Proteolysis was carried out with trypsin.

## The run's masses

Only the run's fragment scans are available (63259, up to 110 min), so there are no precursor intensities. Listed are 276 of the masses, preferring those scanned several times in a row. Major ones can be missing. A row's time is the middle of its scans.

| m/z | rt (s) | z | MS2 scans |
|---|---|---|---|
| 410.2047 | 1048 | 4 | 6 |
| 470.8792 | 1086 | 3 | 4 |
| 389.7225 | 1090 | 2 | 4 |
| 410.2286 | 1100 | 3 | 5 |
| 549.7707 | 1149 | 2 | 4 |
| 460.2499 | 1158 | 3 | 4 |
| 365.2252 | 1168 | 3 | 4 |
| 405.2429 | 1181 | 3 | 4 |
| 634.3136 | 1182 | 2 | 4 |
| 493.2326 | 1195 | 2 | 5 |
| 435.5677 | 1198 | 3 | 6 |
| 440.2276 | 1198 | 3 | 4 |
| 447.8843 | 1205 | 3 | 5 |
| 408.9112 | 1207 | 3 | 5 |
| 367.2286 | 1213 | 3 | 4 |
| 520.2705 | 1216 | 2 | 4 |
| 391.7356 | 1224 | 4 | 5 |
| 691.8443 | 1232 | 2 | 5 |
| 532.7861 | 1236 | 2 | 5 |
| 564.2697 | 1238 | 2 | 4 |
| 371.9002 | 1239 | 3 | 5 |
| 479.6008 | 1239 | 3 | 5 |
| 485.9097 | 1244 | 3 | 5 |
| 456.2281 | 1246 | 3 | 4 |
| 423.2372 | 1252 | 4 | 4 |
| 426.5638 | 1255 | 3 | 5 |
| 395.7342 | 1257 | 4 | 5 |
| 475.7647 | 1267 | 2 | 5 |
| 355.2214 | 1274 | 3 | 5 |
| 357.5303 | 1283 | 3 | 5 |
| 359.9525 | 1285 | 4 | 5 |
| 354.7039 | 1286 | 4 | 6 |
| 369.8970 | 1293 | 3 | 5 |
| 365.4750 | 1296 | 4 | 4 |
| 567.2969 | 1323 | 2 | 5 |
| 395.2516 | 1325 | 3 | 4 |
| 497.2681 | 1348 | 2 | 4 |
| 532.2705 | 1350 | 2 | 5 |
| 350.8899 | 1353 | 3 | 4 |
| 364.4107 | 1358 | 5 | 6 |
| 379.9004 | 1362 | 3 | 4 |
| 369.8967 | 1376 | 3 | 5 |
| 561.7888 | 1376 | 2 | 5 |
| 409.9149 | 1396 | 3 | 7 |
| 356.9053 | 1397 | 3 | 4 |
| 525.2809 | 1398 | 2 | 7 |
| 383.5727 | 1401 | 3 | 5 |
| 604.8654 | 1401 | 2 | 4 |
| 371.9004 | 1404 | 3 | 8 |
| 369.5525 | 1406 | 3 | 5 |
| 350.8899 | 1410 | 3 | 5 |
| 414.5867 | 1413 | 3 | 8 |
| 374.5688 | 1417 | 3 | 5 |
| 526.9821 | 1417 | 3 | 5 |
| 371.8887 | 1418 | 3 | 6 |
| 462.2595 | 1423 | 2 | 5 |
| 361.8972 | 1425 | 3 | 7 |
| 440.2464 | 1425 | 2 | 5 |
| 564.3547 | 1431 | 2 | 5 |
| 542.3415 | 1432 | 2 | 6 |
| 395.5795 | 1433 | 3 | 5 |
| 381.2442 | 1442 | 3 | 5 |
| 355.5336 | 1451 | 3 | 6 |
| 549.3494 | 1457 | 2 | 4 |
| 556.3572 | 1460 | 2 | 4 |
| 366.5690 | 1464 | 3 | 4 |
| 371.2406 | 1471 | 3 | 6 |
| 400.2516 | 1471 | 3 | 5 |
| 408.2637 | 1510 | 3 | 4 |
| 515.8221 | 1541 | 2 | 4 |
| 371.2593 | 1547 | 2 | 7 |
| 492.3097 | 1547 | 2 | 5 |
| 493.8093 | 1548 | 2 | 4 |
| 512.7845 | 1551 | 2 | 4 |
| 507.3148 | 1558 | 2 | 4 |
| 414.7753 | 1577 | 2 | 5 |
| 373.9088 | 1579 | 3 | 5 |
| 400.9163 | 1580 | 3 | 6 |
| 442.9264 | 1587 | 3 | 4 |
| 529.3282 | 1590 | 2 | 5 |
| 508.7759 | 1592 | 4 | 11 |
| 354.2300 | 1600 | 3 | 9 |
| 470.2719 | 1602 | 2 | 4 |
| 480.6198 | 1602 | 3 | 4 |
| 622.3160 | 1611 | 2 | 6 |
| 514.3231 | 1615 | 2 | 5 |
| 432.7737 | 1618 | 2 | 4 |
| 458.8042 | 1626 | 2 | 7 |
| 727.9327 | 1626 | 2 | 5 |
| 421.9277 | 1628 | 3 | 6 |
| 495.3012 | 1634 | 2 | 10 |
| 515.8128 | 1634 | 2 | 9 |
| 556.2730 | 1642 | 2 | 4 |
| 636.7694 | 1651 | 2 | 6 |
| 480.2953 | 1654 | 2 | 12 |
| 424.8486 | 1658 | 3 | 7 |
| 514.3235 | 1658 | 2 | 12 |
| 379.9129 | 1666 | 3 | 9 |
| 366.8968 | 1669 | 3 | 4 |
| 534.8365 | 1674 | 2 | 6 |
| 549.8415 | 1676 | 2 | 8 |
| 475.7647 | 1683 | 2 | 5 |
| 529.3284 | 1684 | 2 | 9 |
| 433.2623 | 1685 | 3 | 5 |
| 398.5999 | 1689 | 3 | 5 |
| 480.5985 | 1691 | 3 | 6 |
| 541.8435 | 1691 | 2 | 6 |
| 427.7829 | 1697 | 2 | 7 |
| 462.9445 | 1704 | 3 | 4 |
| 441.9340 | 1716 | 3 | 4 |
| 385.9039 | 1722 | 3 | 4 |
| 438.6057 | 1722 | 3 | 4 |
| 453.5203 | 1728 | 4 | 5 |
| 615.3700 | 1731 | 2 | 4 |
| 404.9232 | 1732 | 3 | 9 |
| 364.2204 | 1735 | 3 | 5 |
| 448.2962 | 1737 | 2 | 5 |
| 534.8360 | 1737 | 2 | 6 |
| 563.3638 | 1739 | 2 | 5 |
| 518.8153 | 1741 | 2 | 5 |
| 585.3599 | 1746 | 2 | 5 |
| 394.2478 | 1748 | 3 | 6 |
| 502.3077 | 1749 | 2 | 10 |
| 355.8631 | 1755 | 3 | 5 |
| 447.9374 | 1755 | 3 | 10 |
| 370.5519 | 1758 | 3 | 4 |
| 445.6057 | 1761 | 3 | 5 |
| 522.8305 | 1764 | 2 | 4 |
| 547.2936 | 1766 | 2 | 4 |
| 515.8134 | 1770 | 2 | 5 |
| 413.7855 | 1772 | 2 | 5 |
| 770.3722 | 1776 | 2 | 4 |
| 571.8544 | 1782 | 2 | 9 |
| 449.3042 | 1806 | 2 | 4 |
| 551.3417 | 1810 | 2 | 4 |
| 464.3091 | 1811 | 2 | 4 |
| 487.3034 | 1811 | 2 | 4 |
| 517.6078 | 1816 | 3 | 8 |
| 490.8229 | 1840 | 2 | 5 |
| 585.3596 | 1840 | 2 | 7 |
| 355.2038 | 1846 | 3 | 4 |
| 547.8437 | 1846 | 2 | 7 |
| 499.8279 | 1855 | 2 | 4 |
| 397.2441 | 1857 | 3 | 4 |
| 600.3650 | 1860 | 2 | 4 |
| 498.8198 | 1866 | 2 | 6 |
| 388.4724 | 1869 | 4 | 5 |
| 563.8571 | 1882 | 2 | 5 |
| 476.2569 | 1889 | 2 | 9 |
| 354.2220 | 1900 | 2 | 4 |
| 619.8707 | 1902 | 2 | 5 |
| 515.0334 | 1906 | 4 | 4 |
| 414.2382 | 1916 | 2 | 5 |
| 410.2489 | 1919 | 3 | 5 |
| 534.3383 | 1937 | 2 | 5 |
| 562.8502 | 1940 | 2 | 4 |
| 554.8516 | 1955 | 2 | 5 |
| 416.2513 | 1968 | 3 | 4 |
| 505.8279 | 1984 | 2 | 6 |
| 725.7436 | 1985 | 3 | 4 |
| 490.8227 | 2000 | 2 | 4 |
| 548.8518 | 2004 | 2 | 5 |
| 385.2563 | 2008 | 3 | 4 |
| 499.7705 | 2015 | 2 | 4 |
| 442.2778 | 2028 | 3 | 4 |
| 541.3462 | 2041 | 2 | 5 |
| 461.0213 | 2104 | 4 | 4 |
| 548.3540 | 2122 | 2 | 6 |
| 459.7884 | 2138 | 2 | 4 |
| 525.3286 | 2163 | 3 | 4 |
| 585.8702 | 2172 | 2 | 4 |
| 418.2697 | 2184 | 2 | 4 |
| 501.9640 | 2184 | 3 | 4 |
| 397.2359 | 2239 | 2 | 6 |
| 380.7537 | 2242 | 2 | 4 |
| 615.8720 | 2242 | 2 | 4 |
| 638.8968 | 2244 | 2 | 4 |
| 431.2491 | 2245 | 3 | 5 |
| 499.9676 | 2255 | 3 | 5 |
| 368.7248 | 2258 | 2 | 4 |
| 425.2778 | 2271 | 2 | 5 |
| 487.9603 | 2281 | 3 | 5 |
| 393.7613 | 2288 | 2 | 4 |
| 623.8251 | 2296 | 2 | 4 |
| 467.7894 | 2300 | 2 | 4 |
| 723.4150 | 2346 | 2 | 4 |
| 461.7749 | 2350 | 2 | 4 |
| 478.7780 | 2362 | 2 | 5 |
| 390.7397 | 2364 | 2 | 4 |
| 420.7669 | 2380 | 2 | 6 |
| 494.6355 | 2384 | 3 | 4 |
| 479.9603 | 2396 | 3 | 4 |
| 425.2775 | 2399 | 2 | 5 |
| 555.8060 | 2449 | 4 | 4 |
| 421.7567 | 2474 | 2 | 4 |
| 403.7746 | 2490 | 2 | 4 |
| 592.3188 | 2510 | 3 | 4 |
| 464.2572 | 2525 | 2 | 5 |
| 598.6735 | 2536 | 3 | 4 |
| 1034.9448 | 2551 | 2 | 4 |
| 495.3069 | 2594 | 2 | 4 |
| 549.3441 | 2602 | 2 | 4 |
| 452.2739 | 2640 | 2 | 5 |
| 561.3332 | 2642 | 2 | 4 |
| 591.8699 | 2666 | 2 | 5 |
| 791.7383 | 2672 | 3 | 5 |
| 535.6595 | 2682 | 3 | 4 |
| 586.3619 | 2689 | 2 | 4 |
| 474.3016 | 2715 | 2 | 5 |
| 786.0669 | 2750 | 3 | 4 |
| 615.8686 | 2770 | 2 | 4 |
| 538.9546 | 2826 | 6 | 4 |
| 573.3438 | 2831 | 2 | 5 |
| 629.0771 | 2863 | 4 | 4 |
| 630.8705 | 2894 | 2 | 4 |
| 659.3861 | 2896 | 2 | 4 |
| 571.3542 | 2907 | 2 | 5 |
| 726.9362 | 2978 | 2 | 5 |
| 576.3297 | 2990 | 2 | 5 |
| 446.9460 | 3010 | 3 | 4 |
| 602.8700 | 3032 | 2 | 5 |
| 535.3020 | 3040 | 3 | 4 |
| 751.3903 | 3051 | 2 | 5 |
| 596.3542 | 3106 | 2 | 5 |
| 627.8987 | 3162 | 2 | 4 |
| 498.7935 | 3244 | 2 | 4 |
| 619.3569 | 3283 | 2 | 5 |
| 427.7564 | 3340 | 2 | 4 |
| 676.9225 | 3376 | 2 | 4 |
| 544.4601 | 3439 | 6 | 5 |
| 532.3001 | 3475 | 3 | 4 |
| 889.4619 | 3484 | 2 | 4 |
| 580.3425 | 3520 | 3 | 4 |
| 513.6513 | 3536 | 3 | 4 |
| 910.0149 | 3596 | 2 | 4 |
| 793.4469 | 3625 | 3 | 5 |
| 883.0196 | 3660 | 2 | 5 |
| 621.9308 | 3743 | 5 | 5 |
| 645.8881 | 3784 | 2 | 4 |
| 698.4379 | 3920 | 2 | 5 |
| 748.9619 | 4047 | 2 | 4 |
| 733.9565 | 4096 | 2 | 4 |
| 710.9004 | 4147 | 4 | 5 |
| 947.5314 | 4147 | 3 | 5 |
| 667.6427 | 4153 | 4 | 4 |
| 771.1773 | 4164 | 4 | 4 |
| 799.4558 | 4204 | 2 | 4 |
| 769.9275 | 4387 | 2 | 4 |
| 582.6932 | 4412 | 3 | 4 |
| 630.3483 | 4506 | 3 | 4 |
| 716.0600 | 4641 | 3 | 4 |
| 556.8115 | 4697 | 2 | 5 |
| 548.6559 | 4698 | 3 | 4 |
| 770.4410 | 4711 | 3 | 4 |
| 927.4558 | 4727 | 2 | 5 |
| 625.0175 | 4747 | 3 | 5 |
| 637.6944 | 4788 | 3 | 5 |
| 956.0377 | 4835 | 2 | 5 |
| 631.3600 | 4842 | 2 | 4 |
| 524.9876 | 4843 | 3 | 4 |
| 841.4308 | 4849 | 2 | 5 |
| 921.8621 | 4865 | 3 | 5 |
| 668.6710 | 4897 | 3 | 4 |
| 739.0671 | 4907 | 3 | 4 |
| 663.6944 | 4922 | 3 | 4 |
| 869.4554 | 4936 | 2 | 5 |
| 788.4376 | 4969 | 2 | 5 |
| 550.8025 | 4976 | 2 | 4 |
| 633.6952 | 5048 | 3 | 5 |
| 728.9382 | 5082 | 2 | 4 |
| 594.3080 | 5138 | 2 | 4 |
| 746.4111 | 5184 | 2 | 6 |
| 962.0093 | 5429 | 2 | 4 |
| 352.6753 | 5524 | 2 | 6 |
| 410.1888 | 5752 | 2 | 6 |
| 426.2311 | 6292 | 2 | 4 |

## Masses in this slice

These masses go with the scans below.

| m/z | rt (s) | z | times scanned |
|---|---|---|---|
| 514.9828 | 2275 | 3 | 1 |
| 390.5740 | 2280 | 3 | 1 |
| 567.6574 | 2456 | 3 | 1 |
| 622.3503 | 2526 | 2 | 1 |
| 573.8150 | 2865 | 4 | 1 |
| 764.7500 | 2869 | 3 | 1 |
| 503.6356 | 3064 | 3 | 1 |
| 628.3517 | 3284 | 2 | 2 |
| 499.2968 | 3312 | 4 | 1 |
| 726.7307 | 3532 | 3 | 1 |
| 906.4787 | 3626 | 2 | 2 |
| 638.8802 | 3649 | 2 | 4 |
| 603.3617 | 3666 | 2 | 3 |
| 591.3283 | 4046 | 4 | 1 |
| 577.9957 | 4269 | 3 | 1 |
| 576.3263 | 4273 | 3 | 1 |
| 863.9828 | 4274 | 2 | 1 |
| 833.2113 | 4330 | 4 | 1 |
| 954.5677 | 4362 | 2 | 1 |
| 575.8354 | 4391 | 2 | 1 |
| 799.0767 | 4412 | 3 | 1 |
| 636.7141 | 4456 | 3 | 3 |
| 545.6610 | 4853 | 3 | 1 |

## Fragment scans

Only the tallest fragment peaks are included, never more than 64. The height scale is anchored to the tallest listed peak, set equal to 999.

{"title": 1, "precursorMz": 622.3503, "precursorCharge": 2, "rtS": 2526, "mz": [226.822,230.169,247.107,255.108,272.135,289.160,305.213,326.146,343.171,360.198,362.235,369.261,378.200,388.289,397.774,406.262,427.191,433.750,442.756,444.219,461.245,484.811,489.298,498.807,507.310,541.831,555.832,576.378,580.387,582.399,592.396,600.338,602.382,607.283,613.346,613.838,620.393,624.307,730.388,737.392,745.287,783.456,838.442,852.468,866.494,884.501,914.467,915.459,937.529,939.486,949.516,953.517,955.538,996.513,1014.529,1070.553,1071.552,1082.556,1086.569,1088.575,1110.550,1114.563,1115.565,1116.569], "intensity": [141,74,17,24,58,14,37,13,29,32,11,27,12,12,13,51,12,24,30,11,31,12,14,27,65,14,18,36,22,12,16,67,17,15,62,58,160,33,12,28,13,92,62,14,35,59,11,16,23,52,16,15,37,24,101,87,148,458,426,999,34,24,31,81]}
Putative IDs:
  (+304.21)-TTLYTANR - 0.99
Interpreted peaks: 272.135 y2-NH3, 289.160 y2, 305.213 intact tag, 343.171 y3-NH3, 360.198 y3, 378.200 TLY internal, 406.262 b1, 444.219 y4-NH3, 461.245 y4, 489.298 b2-H2O, 507.310 b2, 592.396 a3, 602.382 b3-H2O, 607.283 y5-NH3, 613.346 p-H2O 2+, 613.838 p-NH3 2+, 620.393 b3, 624.307 y5, 737.392 y6, 783.456 b4, 838.442 y7, 866.494 b5-H2O, 884.501 b5, 937.529 b6-H2O, 955.538 b6

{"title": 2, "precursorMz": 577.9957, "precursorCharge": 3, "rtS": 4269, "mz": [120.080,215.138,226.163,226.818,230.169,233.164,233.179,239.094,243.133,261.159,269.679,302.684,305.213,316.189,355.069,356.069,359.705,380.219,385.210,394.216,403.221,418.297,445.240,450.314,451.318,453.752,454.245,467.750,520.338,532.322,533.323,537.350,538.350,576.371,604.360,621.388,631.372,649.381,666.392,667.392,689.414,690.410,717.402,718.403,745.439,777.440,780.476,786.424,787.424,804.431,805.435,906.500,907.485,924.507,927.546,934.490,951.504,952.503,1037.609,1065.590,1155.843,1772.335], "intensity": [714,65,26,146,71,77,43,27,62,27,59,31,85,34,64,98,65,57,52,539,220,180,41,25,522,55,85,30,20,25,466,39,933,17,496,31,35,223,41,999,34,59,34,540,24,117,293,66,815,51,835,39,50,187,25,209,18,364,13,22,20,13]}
Putative IDs:
  (+304.21)-LDANSFIESK(+304.21) - 0.99
Interpreted peaks: 120.080 F immonium, 215.138 IE-CO internal, 226.163 y1 2+, 233.164 FI-CO internal, 243.133 IE internal, 261.159 FI internal, 269.679 y2 2+, 305.213 intact tag, 418.297 b1, 451.318 y1, 520.338 y2-H2O, 533.323 b2, 538.350 y2, 576.371 a3, 604.360 b3, 649.381 y3-H2O, 667.392 y3, 690.410 a4, 718.403 b4, 777.440 a5, 780.476 y4, 787.424 b5-H2O, 805.435 b5, 924.507 a6, 927.546 y5, 934.490 b6-H2O, 952.503 b6, 1065.590 b7

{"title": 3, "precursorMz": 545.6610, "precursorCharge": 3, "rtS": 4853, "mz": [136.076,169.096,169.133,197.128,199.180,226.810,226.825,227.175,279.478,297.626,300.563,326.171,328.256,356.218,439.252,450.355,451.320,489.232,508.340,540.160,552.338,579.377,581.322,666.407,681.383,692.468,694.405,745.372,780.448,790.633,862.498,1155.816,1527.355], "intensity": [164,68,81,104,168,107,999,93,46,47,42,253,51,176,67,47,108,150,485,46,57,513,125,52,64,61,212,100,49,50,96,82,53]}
Putative IDs:
  LIEVPVEYIAGK(+304.21) - 0.99
Interpreted peaks: 136.076 Y immonium, 199.180 a2, 227.175 b2, 326.171 EVP internal, 356.218 b3, 439.252 IEVP internal, 451.320 y1, 489.232 PVEY internal, 508.340 y2, 552.338 b5, 579.377 y3, 692.468 y4, 780.448 b7

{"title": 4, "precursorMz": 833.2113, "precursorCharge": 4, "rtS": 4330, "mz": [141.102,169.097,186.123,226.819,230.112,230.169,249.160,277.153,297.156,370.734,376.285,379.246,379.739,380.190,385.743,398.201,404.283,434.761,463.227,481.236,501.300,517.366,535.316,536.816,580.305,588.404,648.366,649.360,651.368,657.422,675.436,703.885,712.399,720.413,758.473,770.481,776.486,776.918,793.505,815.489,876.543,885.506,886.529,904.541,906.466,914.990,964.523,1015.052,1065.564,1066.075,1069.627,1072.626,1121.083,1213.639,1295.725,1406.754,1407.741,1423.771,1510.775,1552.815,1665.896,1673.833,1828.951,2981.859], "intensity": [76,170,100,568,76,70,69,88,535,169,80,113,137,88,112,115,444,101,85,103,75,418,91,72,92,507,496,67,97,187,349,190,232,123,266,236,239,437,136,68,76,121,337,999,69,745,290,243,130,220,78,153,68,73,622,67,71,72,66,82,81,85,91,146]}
Putative IDs:
  (+304.21)-VIASTQPAQTTVYLEQPEAIDYK(+304.21)R - 0.99
Interpreted peaks: 141.102 PA-CO internal, 169.097 PA internal, 230.112 TQ internal, 249.160 YL-CO internal, 277.153 YL internal, 297.156 QPA internal, 376.285 a1, 385.743 y3 2+, 398.201 TQPA internal, 404.283 b1, 517.366 b2, 535.316 y6 2+, 588.404 b3, 648.366 y8 2+, 657.422 b4-H2O, 675.436 b4, 703.885 y9-NH3 2+, 712.399 y9 2+, 758.473 b5-H2O, 770.481 y3, 776.486 b5, 776.918 y10 2+, 876.543 a6, 885.506 y4, 886.529 b6-H2O, 904.541 b6, 906.466 y12-NH3 2+, 914.990 y12 2+, 964.523 y13 2+, 1015.052 y14 2+, 1065.564 y15 2+, 1066.075 y15 2+ M+1, 1069.627 y6, 1072.626 b8, 1121.083 y16-NH3 2+, 1213.639 y18 2+, 1295.725 y8, 1406.754 y9-NH3, 1423.771 y9, 1552.815 y10, 1665.896 y11, 1828.951 y12

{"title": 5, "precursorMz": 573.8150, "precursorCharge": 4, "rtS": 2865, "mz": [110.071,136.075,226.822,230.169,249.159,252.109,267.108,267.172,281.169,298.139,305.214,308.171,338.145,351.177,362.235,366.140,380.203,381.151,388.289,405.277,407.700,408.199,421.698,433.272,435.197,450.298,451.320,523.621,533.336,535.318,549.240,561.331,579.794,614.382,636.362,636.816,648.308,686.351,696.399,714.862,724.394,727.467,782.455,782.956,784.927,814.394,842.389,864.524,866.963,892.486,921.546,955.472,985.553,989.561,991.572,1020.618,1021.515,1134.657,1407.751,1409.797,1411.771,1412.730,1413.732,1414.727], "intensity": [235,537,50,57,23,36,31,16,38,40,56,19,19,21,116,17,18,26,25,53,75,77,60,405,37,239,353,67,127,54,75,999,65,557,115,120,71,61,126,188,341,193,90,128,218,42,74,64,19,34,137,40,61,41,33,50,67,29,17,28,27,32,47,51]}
Putative IDs:
  (+304.21)-GAQYPAEHNVGHLYK(+304.21) - 0.99
Interpreted peaks: 110.071 H immonium, 136.075 Y immonium, 252.109 HN internal, 267.108 EH internal, 298.139 PAE internal, 305.214 intact tag, 308.171 GHL internal, 338.145 AEH internal, 351.177 HNV internal, 362.235 b1, 381.151 EHN internal, 405.277 a2, 408.199 HNVG internal, 433.272 b2, 435.197 PAEH internal, 451.320 y1, 523.621 y11 3+, 533.336 a3, 549.240 PAEHN internal, 561.331 b3, 579.794 b8 2+, 614.382 y2, 636.362 y8 2+, 636.816 b9 2+, 648.308 PAEHNV internal, 686.351 b10 2+, 696.399 a4, 714.862 b11 2+, 724.394 b4, 727.467 y3, 784.927 y11 2+, 864.524 y4, 892.486 b6, 921.546 y5, 1020.618 y6, 1134.657 y7

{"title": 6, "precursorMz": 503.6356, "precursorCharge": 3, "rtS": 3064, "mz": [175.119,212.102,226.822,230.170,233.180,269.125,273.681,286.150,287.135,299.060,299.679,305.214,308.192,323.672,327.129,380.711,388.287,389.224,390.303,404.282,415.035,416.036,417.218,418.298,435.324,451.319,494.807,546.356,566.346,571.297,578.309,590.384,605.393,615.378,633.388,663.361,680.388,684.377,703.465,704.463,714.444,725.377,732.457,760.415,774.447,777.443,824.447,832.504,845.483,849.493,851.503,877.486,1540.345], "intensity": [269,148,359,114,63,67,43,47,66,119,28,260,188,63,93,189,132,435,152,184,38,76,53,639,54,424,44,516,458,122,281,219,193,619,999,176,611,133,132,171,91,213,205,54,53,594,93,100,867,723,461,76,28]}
Putative IDs:
  (+304.21)-LQSVPNDK(+304.21) - 0.99
Interpreted peaks: 212.102 PN internal, 305.214 intact tag, 327.129 PND internal, 380.711 y4-NH3 2+, 389.224 y4 2+, 390.303 a1, 418.298 b1, 451.319 y1, 546.356 b2, 566.346 y2, 605.393 a3, 615.378 b3-H2O, 633.388 b3, 663.361 y3-NH3, 680.388 y3, 704.463 a4, 714.444 b4-H2O, 732.457 b4, 760.415 y4-NH3, 777.443 y4

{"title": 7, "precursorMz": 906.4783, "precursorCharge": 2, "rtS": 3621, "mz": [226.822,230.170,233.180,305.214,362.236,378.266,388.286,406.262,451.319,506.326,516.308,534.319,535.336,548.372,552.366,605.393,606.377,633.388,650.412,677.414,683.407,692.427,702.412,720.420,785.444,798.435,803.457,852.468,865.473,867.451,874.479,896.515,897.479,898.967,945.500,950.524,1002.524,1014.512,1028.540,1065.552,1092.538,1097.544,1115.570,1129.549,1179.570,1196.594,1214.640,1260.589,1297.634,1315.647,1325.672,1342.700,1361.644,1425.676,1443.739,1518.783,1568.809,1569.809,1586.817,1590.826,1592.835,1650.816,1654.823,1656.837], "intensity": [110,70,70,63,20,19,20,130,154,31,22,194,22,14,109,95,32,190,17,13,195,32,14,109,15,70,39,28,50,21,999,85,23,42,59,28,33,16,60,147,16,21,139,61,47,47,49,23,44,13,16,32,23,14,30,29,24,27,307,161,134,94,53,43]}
Putative IDs:
  (+304.21)-TQVSM(+15.99)FDMTK(+304.21) - 0.99
Interpreted peaks: 305.214 intact tag, 378.266 a1, 406.262 b1, 451.319 y1, 506.326 a2, 516.308 b2-H2O, 534.319 b2, 535.336 y2-NH3, 552.366 y2, 605.393 a3, 633.388 b3, 683.407 y3, 692.427 a4, 702.412 b4-H2O, 720.420 b4, 798.435 y4, 803.457 b5-CH4SO, 867.451 b5, 874.479 p-CH4SO 2+, 897.479 p-H2O 2+, 945.500 y5, 950.524 b6-CH4SO, 1028.540 y6-CH4SO, 1065.552 b7-CH4SO, 1092.538 y6, 1115.570 y7-CH4SO, 1129.549 b7, 1179.570 y7, 1196.594 b8-CH4SO, 1214.640 y8-CH4SO, 1260.589 b8, 1297.634 b9-CH4SO, 1342.700 y9-CH4SO, 1361.644 b9

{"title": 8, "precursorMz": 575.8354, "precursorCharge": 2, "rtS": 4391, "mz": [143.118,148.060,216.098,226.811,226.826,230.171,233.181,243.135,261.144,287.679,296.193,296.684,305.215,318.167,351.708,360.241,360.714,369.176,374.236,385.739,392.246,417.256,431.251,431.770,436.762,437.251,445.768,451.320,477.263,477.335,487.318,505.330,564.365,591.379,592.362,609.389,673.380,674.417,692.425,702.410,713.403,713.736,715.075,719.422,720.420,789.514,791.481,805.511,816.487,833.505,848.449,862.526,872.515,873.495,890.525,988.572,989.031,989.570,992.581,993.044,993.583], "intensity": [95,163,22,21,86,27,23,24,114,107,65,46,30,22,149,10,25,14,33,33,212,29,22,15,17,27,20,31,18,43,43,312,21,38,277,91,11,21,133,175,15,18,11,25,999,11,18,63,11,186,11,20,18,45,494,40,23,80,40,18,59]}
Putative IDs:
  (+304.21)-SLSQLGLE - 0.99
Interpreted peaks: 148.060 y1, 216.098 SQ internal, 243.135 y2-H2O, 261.144 y2, 305.215 intact tag, 318.167 y3, 392.246 b1, 431.251 y4, 477.335 a2, 487.318 b2-H2O, 505.330 b2, 564.365 a3, 592.362 b3, 692.425 a4, 702.410 b4-H2O, 720.420 b4, 805.511 a5, 833.505 b5, 862.526 a6, 872.515 b6-H2O, 873.495 b6-NH3, 890.525 b6

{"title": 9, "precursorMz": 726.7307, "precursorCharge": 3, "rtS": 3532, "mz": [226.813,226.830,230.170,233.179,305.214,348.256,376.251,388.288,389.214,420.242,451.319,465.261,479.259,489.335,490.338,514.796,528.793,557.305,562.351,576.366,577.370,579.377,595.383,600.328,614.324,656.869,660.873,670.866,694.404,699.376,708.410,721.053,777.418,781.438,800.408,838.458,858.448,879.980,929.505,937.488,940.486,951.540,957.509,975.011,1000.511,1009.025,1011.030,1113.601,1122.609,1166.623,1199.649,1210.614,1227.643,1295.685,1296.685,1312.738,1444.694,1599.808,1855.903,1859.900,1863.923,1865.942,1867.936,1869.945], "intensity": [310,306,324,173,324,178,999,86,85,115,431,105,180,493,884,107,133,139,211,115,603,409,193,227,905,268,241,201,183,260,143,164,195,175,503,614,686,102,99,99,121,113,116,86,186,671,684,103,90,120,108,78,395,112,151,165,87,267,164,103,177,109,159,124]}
Putative IDs:
  (+304.21)-DRFAYVGNIGSDQK(+304.21) - 0.99
Interpreted peaks: 305.214 intact tag, 389.214 b4-NH3 2+, 420.242 b1, 451.319 y1, 479.259 b5 2+, 528.793 b6 2+, 557.305 b7 2+, 562.351 y2-NH3, 579.377 y2, 614.324 b8 2+, 670.866 b9 2+, 694.404 y3, 699.376 b10 2+, 721.053 p-NH3 3+, 777.418 b4-NH3, 781.438 y4, 800.408 b12 2+, 838.458 y5, 879.980 y13 2+, 940.486 b5-NH3, 951.540 y6, 957.509 b5, 1113.601 b7, 1122.609 y8, 1199.649 a8, 1210.614 b8-NH3, 1227.643 b8, 1599.808 b12

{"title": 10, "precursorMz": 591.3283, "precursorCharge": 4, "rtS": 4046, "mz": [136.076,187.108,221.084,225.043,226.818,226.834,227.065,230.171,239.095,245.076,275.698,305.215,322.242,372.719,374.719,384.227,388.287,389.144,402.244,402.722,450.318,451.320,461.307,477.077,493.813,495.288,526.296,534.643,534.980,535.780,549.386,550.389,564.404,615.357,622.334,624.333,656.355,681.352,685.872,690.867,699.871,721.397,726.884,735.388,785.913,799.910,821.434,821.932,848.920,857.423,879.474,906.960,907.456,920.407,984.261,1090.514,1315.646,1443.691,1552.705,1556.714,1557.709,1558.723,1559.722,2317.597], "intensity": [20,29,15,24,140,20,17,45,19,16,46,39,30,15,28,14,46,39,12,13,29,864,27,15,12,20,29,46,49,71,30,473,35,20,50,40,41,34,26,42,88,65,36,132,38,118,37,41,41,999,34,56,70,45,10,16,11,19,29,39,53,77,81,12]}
Putative IDs:
  (+304.21)-W(+3.99)EGITRPYSAEDVVK(+304.21) - 0.90
Interpreted peaks: 136.076 Y immonium, 227.065 ED-H2O internal, 245.076 ED internal, 275.698 y2 2+, 305.215 intact tag, 451.320 y1, 495.288 b1, 526.296 b6 2+, 550.389 y2, 624.333 b2, 656.355 b8 2+, 681.352 b3, 690.867 b9-H2O 2+, 699.871 b9 2+, 735.388 b10 2+, 799.910 b11 2+, 857.423 b12 2+, 906.960 b13 2+, 907.456 b13 2+ M+1

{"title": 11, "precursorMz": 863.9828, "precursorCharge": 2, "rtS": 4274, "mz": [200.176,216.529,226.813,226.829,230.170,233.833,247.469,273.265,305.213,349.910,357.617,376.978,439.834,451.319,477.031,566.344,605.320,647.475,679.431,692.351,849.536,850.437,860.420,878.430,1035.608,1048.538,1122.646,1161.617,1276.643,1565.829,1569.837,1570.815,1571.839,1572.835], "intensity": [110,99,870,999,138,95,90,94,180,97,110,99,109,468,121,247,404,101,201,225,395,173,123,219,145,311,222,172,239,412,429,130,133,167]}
Putative IDs:
  (+304.21)-GQDSWGLIDK(+304.21) - 0.99
Interpreted peaks: 305.213 intact tag, 451.319 y1, 566.344 y2, 605.320 b3, 679.431 y3, 692.351 b4, 849.536 y5, 850.437 a5, 860.420 b5-H2O, 878.430 b5, 1035.608 y6, 1048.538 b7, 1122.646 y7, 1161.617 b8, 1276.643 b9

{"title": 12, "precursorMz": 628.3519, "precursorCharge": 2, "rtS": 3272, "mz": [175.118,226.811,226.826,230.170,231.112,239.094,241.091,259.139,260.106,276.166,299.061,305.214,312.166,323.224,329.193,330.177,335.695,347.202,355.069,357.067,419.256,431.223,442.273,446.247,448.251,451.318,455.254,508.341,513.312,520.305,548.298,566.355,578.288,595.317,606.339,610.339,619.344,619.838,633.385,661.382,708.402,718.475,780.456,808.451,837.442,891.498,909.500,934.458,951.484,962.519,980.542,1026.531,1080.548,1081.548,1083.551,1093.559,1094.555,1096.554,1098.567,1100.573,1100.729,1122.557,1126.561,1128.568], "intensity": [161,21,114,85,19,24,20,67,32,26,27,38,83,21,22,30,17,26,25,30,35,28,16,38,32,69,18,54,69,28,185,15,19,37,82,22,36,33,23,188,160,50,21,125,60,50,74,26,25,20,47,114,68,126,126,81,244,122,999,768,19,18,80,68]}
Putative IDs:
  (+304.21)-NELFTATR - 0.99
Interpreted peaks: 175.118 y1, 259.139 y2-NH3, 276.166 y2, 305.214 intact tag, 329.193 y3-H2O, 330.177 y3-NH3, 347.202 y3, 419.256 b1, 431.223 y4-NH3, 448.251 y4, 520.305 a2, 548.298 b2, 578.288 y5-NH3, 595.317 y5, 619.344 p-H2O 2+, 619.838 p-NH3 2+, 633.385 a3, 661.382 b3, 708.402 y6, 780.456 a4, 808.451 b4, 837.442 y7, 909.500 b5, 962.519 b6-H2O, 980.542 b6

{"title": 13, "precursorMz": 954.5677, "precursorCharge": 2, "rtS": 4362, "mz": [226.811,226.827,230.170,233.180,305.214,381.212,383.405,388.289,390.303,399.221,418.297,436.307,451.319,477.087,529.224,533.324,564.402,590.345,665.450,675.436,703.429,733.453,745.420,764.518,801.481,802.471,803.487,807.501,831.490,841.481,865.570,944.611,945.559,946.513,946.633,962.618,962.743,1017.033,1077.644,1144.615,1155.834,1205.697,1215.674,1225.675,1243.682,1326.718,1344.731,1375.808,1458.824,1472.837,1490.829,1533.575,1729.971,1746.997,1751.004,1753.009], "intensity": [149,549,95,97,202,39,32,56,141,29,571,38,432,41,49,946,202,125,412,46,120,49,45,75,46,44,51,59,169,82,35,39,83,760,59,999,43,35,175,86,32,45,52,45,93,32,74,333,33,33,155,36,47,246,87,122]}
Putative IDs:
  (+304.21)-IN(+0.98)GLQDPTVTLK(+304.21) - 0.99
Interpreted peaks: 305.214 intact tag, 390.303 a1, 399.221 PTVT internal, 418.297 b1, 451.319 y1, 533.324 b2, 564.402 y2, 590.345 b3, 665.450 y3, 675.436 a4, 703.429 b4, 764.518 y4, 831.490 b5, 865.570 y5, 944.611 y6-H2O, 945.559 p-H2O 2+, 946.513 b6, 962.618 y6, 1077.644 y7, 1144.615 b8, 1205.697 y8, 1225.675 b9-H2O, 1243.682 b9, 1326.718 b10-H2O, 1344.731 b10, 1375.808 y10, 1472.837 y11-H2O, 1490.829 y11

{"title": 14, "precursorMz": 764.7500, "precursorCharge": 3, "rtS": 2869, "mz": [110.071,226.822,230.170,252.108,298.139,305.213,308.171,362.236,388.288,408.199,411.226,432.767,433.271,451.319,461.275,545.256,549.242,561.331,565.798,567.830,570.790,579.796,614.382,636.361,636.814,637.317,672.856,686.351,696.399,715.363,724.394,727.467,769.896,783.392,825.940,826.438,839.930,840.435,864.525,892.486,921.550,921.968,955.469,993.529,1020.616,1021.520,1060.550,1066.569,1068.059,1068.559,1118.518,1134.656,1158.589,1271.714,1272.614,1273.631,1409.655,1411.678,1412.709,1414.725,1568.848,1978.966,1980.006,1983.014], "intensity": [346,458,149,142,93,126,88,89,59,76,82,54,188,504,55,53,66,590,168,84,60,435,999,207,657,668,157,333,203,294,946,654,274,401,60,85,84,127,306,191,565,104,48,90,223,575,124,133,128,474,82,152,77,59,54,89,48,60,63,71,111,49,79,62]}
The same neutral mass as scan 5, at another charge and at about the same time. Recurring here: that scan's y1, y2, y3, y4, y5, y6, y7 and y8 2+.
Putative IDs:
  (+304.21)-GAQYPAEHNVGHLYK(+304.21) - 0.99
Interpreted peaks: 110.071 H immonium, 252.108 HN internal, 298.139 PAE internal, 305.213 intact tag, 308.171 GHL internal, 362.236 b1, 408.199 HNVG internal, 432.767 y4 2+, 433.271 b2, 451.319 y1, 461.275 y5 2+, 549.242 PAEHN internal, 561.331 b3, 567.830 y7 2+, 570.790 b8-H2O 2+, 579.796 b8 2+, 614.382 y2, 636.361 y8 2+, 636.814 b9 2+, 637.317 b9 2+ M+1, 686.351 b10 2+, 696.399 a4, 724.394 b4, 727.467 y3, 783.392 b12 2+, 839.930 b13 2+, 840.435 b13 2+ M+1, 864.525 y4, 892.486 b6, 921.550 y5, 921.968 y13-NH3 2+, 993.529 a7, 1020.616 y6, 1021.520 b7, 1134.656 y7, 1158.589 b8, 1271.714 y8, 1568.848 y11

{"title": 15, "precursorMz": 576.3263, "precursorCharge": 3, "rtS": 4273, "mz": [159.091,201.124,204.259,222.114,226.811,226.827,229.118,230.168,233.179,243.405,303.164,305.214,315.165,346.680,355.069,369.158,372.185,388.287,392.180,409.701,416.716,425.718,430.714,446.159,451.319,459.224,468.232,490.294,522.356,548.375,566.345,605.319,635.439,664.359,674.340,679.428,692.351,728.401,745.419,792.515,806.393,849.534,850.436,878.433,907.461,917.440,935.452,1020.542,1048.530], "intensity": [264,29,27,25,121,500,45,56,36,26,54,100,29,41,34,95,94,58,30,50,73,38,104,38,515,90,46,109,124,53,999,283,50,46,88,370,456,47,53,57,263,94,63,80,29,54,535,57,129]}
The same neutral mass as scan 11, at another charge and at about the same time. The peaks in common include that scan's b3, b4, b5, b7, y1, y2, y3 and y5.
Putative IDs:
  (+304.21)-GQDSWGLIDK(+304.21) - 0.99
Interpreted peaks: 159.091 W immonium, 201.124 ID-CO internal, 229.118 ID internal, 305.214 intact tag, 451.319 y1, 490.294 b2, 566.345 y2, 605.319 b3, 664.359 a4, 674.340 b4-H2O, 679.428 y3, 692.351 b4, 792.515 y4, 849.534 y5, 850.436 a5, 878.433 b5, 907.461 a6, 917.440 b6-H2O, 935.452 b6, 1020.542 a7, 1048.530 b7

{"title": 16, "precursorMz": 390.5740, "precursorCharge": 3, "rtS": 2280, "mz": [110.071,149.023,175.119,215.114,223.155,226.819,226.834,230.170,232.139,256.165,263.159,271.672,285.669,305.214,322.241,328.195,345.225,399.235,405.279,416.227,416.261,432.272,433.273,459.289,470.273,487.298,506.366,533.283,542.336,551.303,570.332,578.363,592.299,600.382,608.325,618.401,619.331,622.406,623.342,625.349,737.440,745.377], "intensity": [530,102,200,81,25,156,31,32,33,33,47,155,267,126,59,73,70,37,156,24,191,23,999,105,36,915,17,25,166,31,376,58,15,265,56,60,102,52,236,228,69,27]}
Putative IDs:
  (+304.21)-QHIAALGR - 0.99
Interpreted peaks: 110.071 H immonium, 175.119 y1, 215.114 y2-NH3, 232.139 y2, 256.165 IAA internal, 285.669 b2 2+, 305.214 intact tag, 328.195 y3-NH3, 345.225 y3, 399.235 y4-NH3, 405.279 a1, 416.261 y4, 433.273 b1, 470.273 y5-NH3, 487.298 y5, 542.336 a2, 570.332 b2, 600.382 y6, 737.440 y7

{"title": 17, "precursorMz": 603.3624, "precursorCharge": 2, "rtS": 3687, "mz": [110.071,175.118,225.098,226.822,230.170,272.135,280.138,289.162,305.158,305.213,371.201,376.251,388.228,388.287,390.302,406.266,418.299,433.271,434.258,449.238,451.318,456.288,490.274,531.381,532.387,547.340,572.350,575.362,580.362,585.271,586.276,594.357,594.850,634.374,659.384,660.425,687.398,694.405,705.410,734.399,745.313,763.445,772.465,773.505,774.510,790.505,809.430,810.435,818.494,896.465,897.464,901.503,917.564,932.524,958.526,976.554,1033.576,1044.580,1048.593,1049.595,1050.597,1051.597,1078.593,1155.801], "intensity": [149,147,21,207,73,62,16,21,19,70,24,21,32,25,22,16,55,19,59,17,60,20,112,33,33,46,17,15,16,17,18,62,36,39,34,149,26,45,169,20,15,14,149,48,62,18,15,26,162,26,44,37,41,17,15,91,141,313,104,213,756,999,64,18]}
Putative IDs:
  (+304.21)-ELSALVNR - 0.99
Interpreted peaks: 175.118 y1, 272.135 y2-NH3, 289.162 y2, 305.213 intact tag, 371.201 y3-NH3, 388.228 y3, 406.266 a1, 434.258 b1, 547.340 b2, 572.350 y5, 594.357 p-H2O 2+, 594.850 p-NH3 2+, 634.374 b3, 659.384 y6, 687.398 b4-H2O, 705.410 b4, 772.465 y7, 818.494 b5, 917.564 b6

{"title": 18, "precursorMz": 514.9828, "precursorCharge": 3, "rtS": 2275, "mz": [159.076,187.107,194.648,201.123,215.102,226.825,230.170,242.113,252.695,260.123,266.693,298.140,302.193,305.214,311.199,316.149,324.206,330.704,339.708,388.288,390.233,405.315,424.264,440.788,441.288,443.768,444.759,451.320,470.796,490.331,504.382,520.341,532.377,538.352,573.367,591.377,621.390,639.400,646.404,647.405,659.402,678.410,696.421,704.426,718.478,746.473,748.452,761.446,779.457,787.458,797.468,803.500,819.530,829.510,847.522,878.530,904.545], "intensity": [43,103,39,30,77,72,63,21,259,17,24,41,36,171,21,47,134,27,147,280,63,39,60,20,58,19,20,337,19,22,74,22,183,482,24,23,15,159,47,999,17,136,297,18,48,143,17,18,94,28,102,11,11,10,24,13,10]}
Putative IDs:
  K(+304.21)VDVTGTSK(+304.21) - 0.85
  (+304.21)-KVDVTGTSK(+304.21) - 0.10
The site of the modification is ambiguous.
Interpreted peaks, taking the likeliest candidate: 159.076 TG internal, 187.107 VD-CO internal, 201.123 VT internal, 215.102 VD internal, 242.113 TGT-H2O internal, 260.123 TGT internal, 266.693 b2 2+, 298.140 DVT-H2O internal, 305.214 intact tag, 311.199 y3-H2O 2+, 316.149 DVT internal, 324.206 b3 2+, 339.708 y4-H2O 2+, 390.233 y5-H2O 2+, 405.315 a1, 424.264 b5 2+, 443.768 b6-H2O 2+, 451.320 y1, 504.382 a2, 520.341 y2-H2O, 532.377 b2, 538.352 y2, 621.390 y3-H2O, 639.400 y3, 647.405 b3, 678.410 y4-H2O, 696.421 y4, 718.478 a4, 746.473 b4, 779.457 y5-H2O, 797.468 y5, 819.530 a5, 829.510 b5-H2O, 847.522 b5, 878.530 y6-H2O, 904.545 b6

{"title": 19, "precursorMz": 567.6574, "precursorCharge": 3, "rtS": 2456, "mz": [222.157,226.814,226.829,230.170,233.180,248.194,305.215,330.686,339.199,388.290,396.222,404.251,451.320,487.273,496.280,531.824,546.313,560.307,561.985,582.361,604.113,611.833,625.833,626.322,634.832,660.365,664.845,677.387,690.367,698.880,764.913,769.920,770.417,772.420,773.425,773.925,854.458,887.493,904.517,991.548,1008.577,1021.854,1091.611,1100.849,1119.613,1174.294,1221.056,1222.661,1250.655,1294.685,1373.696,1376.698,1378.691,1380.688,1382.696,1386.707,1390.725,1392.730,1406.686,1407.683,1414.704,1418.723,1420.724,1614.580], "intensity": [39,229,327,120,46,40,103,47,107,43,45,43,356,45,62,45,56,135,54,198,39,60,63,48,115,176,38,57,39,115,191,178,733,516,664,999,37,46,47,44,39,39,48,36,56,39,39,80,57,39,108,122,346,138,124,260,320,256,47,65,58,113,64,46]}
Putative IDs:
  (+304.21)-TRDLNSQMK(+304.21) - 0.98
Interpreted peaks: 305.215 intact tag, 330.686 b3-NH3 2+, 339.199 b3 2+, 451.320 y1, 487.273 b6-H2O 2+, 496.280 b6 2+, 560.307 b7 2+, 561.985 p-NH3 3+, 582.361 y2, 625.833 b8 2+, 660.365 b3-NH3, 677.387 b3, 887.493 b5-NH3, 904.517 b5, 991.548 b6, 1091.611 a7, 1119.613 b7, 1222.661 a8, 1250.655 b8

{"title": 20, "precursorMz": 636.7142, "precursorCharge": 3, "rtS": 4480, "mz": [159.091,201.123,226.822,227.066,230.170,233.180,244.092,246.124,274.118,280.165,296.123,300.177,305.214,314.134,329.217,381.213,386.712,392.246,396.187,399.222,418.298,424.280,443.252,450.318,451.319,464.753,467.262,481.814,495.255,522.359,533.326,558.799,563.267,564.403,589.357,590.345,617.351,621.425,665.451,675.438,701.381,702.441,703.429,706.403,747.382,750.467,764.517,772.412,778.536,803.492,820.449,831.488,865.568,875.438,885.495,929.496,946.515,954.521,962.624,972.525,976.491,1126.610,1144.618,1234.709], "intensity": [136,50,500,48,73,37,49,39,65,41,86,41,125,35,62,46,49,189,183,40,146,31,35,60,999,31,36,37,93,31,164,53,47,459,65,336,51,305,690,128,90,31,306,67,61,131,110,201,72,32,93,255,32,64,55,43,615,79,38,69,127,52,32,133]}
The same neutral mass as scan 13, in a different charge state, but 2 min later. Shared peaks include scan 13's b6, b8, y1, y2, y3, y4, y5 and y6.
Putative IDs:
  (+304.21)-IN(+0.98)GLQDPTVTLK(+304.21) - 0.99
Interpreted peaks: 201.123 TV internal, 244.092 QD internal, 296.123 DPT-H2O internal, 305.214 intact tag, 314.134 DPT internal, 399.222 PTVT internal, 418.298 b1, 424.280 y5-H2O 2+, 451.319 y1, 481.814 y6 2+, 533.326 b2, 564.403 y2, 590.345 b3, 665.451 y3, 675.438 a4, 703.429 b4, 764.517 y4, 803.492 a5, 831.488 b5, 865.568 y5, 929.496 b6-NH3, 946.515 b6, 962.624 y6, 1126.610 b8-H2O, 1144.618 b8

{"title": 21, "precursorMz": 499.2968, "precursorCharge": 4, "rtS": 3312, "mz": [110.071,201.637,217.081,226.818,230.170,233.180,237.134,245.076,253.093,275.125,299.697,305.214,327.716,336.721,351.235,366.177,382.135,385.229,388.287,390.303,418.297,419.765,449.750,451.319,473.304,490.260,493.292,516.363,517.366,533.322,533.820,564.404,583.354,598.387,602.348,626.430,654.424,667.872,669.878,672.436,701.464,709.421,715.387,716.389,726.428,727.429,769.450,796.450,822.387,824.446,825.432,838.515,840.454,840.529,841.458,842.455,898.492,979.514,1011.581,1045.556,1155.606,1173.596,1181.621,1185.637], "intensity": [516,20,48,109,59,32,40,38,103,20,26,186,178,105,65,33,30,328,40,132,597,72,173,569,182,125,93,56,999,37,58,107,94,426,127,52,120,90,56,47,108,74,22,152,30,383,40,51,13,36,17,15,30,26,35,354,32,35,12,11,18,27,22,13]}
Putative IDs:
  (+304.21)-PAENIVEVHHLK(+304.21) - 0.99
Interpreted peaks: 110.071 H immonium, 305.214 intact tag, 351.235 y3 2+, 366.177 EVH internal, 419.765 y4 2+, 451.319 y1, 473.304 b2, 533.820 y6 2+, 564.404 y2, 583.354 y7 2+, 602.348 b3, 701.464 y3, 716.389 b4, 838.515 y4

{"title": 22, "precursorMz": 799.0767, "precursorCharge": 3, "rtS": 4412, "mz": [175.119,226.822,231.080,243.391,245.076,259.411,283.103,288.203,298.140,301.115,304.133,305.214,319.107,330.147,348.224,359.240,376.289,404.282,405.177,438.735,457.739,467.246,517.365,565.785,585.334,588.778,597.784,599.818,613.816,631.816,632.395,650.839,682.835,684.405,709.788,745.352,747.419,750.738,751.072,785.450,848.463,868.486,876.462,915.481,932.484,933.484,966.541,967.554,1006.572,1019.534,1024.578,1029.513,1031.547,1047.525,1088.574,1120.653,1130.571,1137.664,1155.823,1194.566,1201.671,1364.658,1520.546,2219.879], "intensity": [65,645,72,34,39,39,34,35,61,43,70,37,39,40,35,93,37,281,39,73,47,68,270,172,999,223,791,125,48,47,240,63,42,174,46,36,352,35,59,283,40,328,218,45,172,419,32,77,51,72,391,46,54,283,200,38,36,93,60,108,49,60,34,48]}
Putative IDs:
  (+304.21)-VIDDEGNM(+15.99)LGVM(+15.99)TVPEALR - 0.99
Interpreted peaks: 175.119 y1, 245.076 DE internal, 283.103 EGN-H2O internal, 288.203 y2, 298.140 PEA internal, 301.115 EGN internal, 304.133 GVM(+15.99) internal, 305.214 intact tag, 319.107 GNM(+15.99) internal, 359.240 y3, 376.289 a1, 404.282 b1, 405.177 GVM(+15.99)T internal, 457.739 y8-H2O 2+, 517.365 b2, 585.334 y5, 632.395 b3, 684.405 y6, 747.419 b4, 785.450 y7, 848.463 a5, 868.486 y8-CH4SO, 876.462 b5, 915.481 b6-H2O, 932.484 y8, 933.484 b6, 967.554 y9-CH4SO, 1019.534 a7, 1024.578 y10-CH4SO, 1029.513 b7-H2O, 1031.547 y9, 1047.525 b7, 1088.574 y10, 1137.664 y11-CH4SO, 1194.566 b8, 1364.658 b10

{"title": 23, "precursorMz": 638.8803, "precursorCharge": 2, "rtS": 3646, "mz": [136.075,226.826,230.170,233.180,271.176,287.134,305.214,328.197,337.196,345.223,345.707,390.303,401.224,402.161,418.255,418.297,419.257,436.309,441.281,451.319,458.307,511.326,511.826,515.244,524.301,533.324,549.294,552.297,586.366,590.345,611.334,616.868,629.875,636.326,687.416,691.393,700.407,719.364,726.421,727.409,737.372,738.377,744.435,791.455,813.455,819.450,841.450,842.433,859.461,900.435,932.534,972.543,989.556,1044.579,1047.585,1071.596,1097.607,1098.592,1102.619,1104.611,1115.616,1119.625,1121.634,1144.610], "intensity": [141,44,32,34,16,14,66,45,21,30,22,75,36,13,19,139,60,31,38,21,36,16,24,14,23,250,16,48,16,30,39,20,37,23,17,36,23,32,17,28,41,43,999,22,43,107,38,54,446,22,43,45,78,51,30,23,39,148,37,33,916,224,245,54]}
Putative IDs:
  (+304.21)-LDGTQLGLR - 0.99
Interpreted peaks: 271.176 y2-NH3, 287.134 GTQ internal, 305.214 intact tag, 328.197 y3-NH3, 345.223 y3, 390.303 a1, 402.161 DGTQ internal, 418.297 b1, 441.281 y4-NH3, 458.307 y4, 533.324 b2, 586.366 y5, 590.345 b3, 629.875 p-H2O 2+, 687.416 y6, 691.393 b4, 726.421 y7-H2O, 727.409 y7-NH3, 744.435 y7, 791.455 a5, 819.450 b5, 841.450 y8-H2O, 842.433 y8-NH3, 859.461 y8, 932.534 b6, 989.556 b7

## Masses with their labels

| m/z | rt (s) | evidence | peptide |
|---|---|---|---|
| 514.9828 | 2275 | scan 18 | K(+304.21)VDVTGTSK(+304.21) (site uncertain) |
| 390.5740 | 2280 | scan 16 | (+304.21)-QHIAALGR |
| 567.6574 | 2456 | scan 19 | (+304.21)-TRDLNSQMK(+304.21) |
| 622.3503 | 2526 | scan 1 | (+304.21)-TTLYTANR |
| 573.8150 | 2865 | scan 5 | (+304.21)-GAQYPAEHNVGHLYK(+304.21) |
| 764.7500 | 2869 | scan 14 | (+304.21)-GAQYPAEHNVGHLYK(+304.21) |
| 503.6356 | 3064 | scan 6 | (+304.21)-LQSVPNDK(+304.21) |
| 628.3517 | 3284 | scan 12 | (+304.21)-NELFTATR |
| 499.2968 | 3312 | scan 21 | (+304.21)-PAENIVEVHHLK(+304.21) |
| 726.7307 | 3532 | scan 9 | (+304.21)-DRFAYVGNIGSDQK(+304.21) |
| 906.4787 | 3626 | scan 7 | (+304.21)-TQVSM(+15.99)FDMTK(+304.21) |
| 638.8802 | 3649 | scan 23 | (+304.21)-LDGTQLGLR |
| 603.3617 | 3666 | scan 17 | (+304.21)-ELSALVNR |
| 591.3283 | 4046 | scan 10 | (+304.21)-W(+3.99)EGITRPYSAEDVVK(+304.21) |
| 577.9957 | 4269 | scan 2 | (+304.21)-LDANSFIESK(+304.21) |
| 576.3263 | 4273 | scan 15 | (+304.21)-GQDSWGLIDK(+304.21) |
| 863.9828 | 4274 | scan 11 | (+304.21)-GQDSWGLIDK(+304.21) |
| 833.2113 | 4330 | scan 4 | (+304.21)-VIASTQPAQTTVYLEQPEAIDYK(+304.21)R |
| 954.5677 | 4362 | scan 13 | (+304.21)-IN(+0.98)GLQDPTVTLK(+304.21) |
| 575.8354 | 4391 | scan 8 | (+304.21)-SLSQLGLE |
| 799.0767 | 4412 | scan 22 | (+304.21)-VIDDEGNM(+15.99)LGVM(+15.99)TVPEALR |
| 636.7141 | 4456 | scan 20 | (+304.21)-IN(+0.98)GLQDPTVTLK(+304.21) |
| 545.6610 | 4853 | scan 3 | LIEVPVEYIAGK(+304.21) |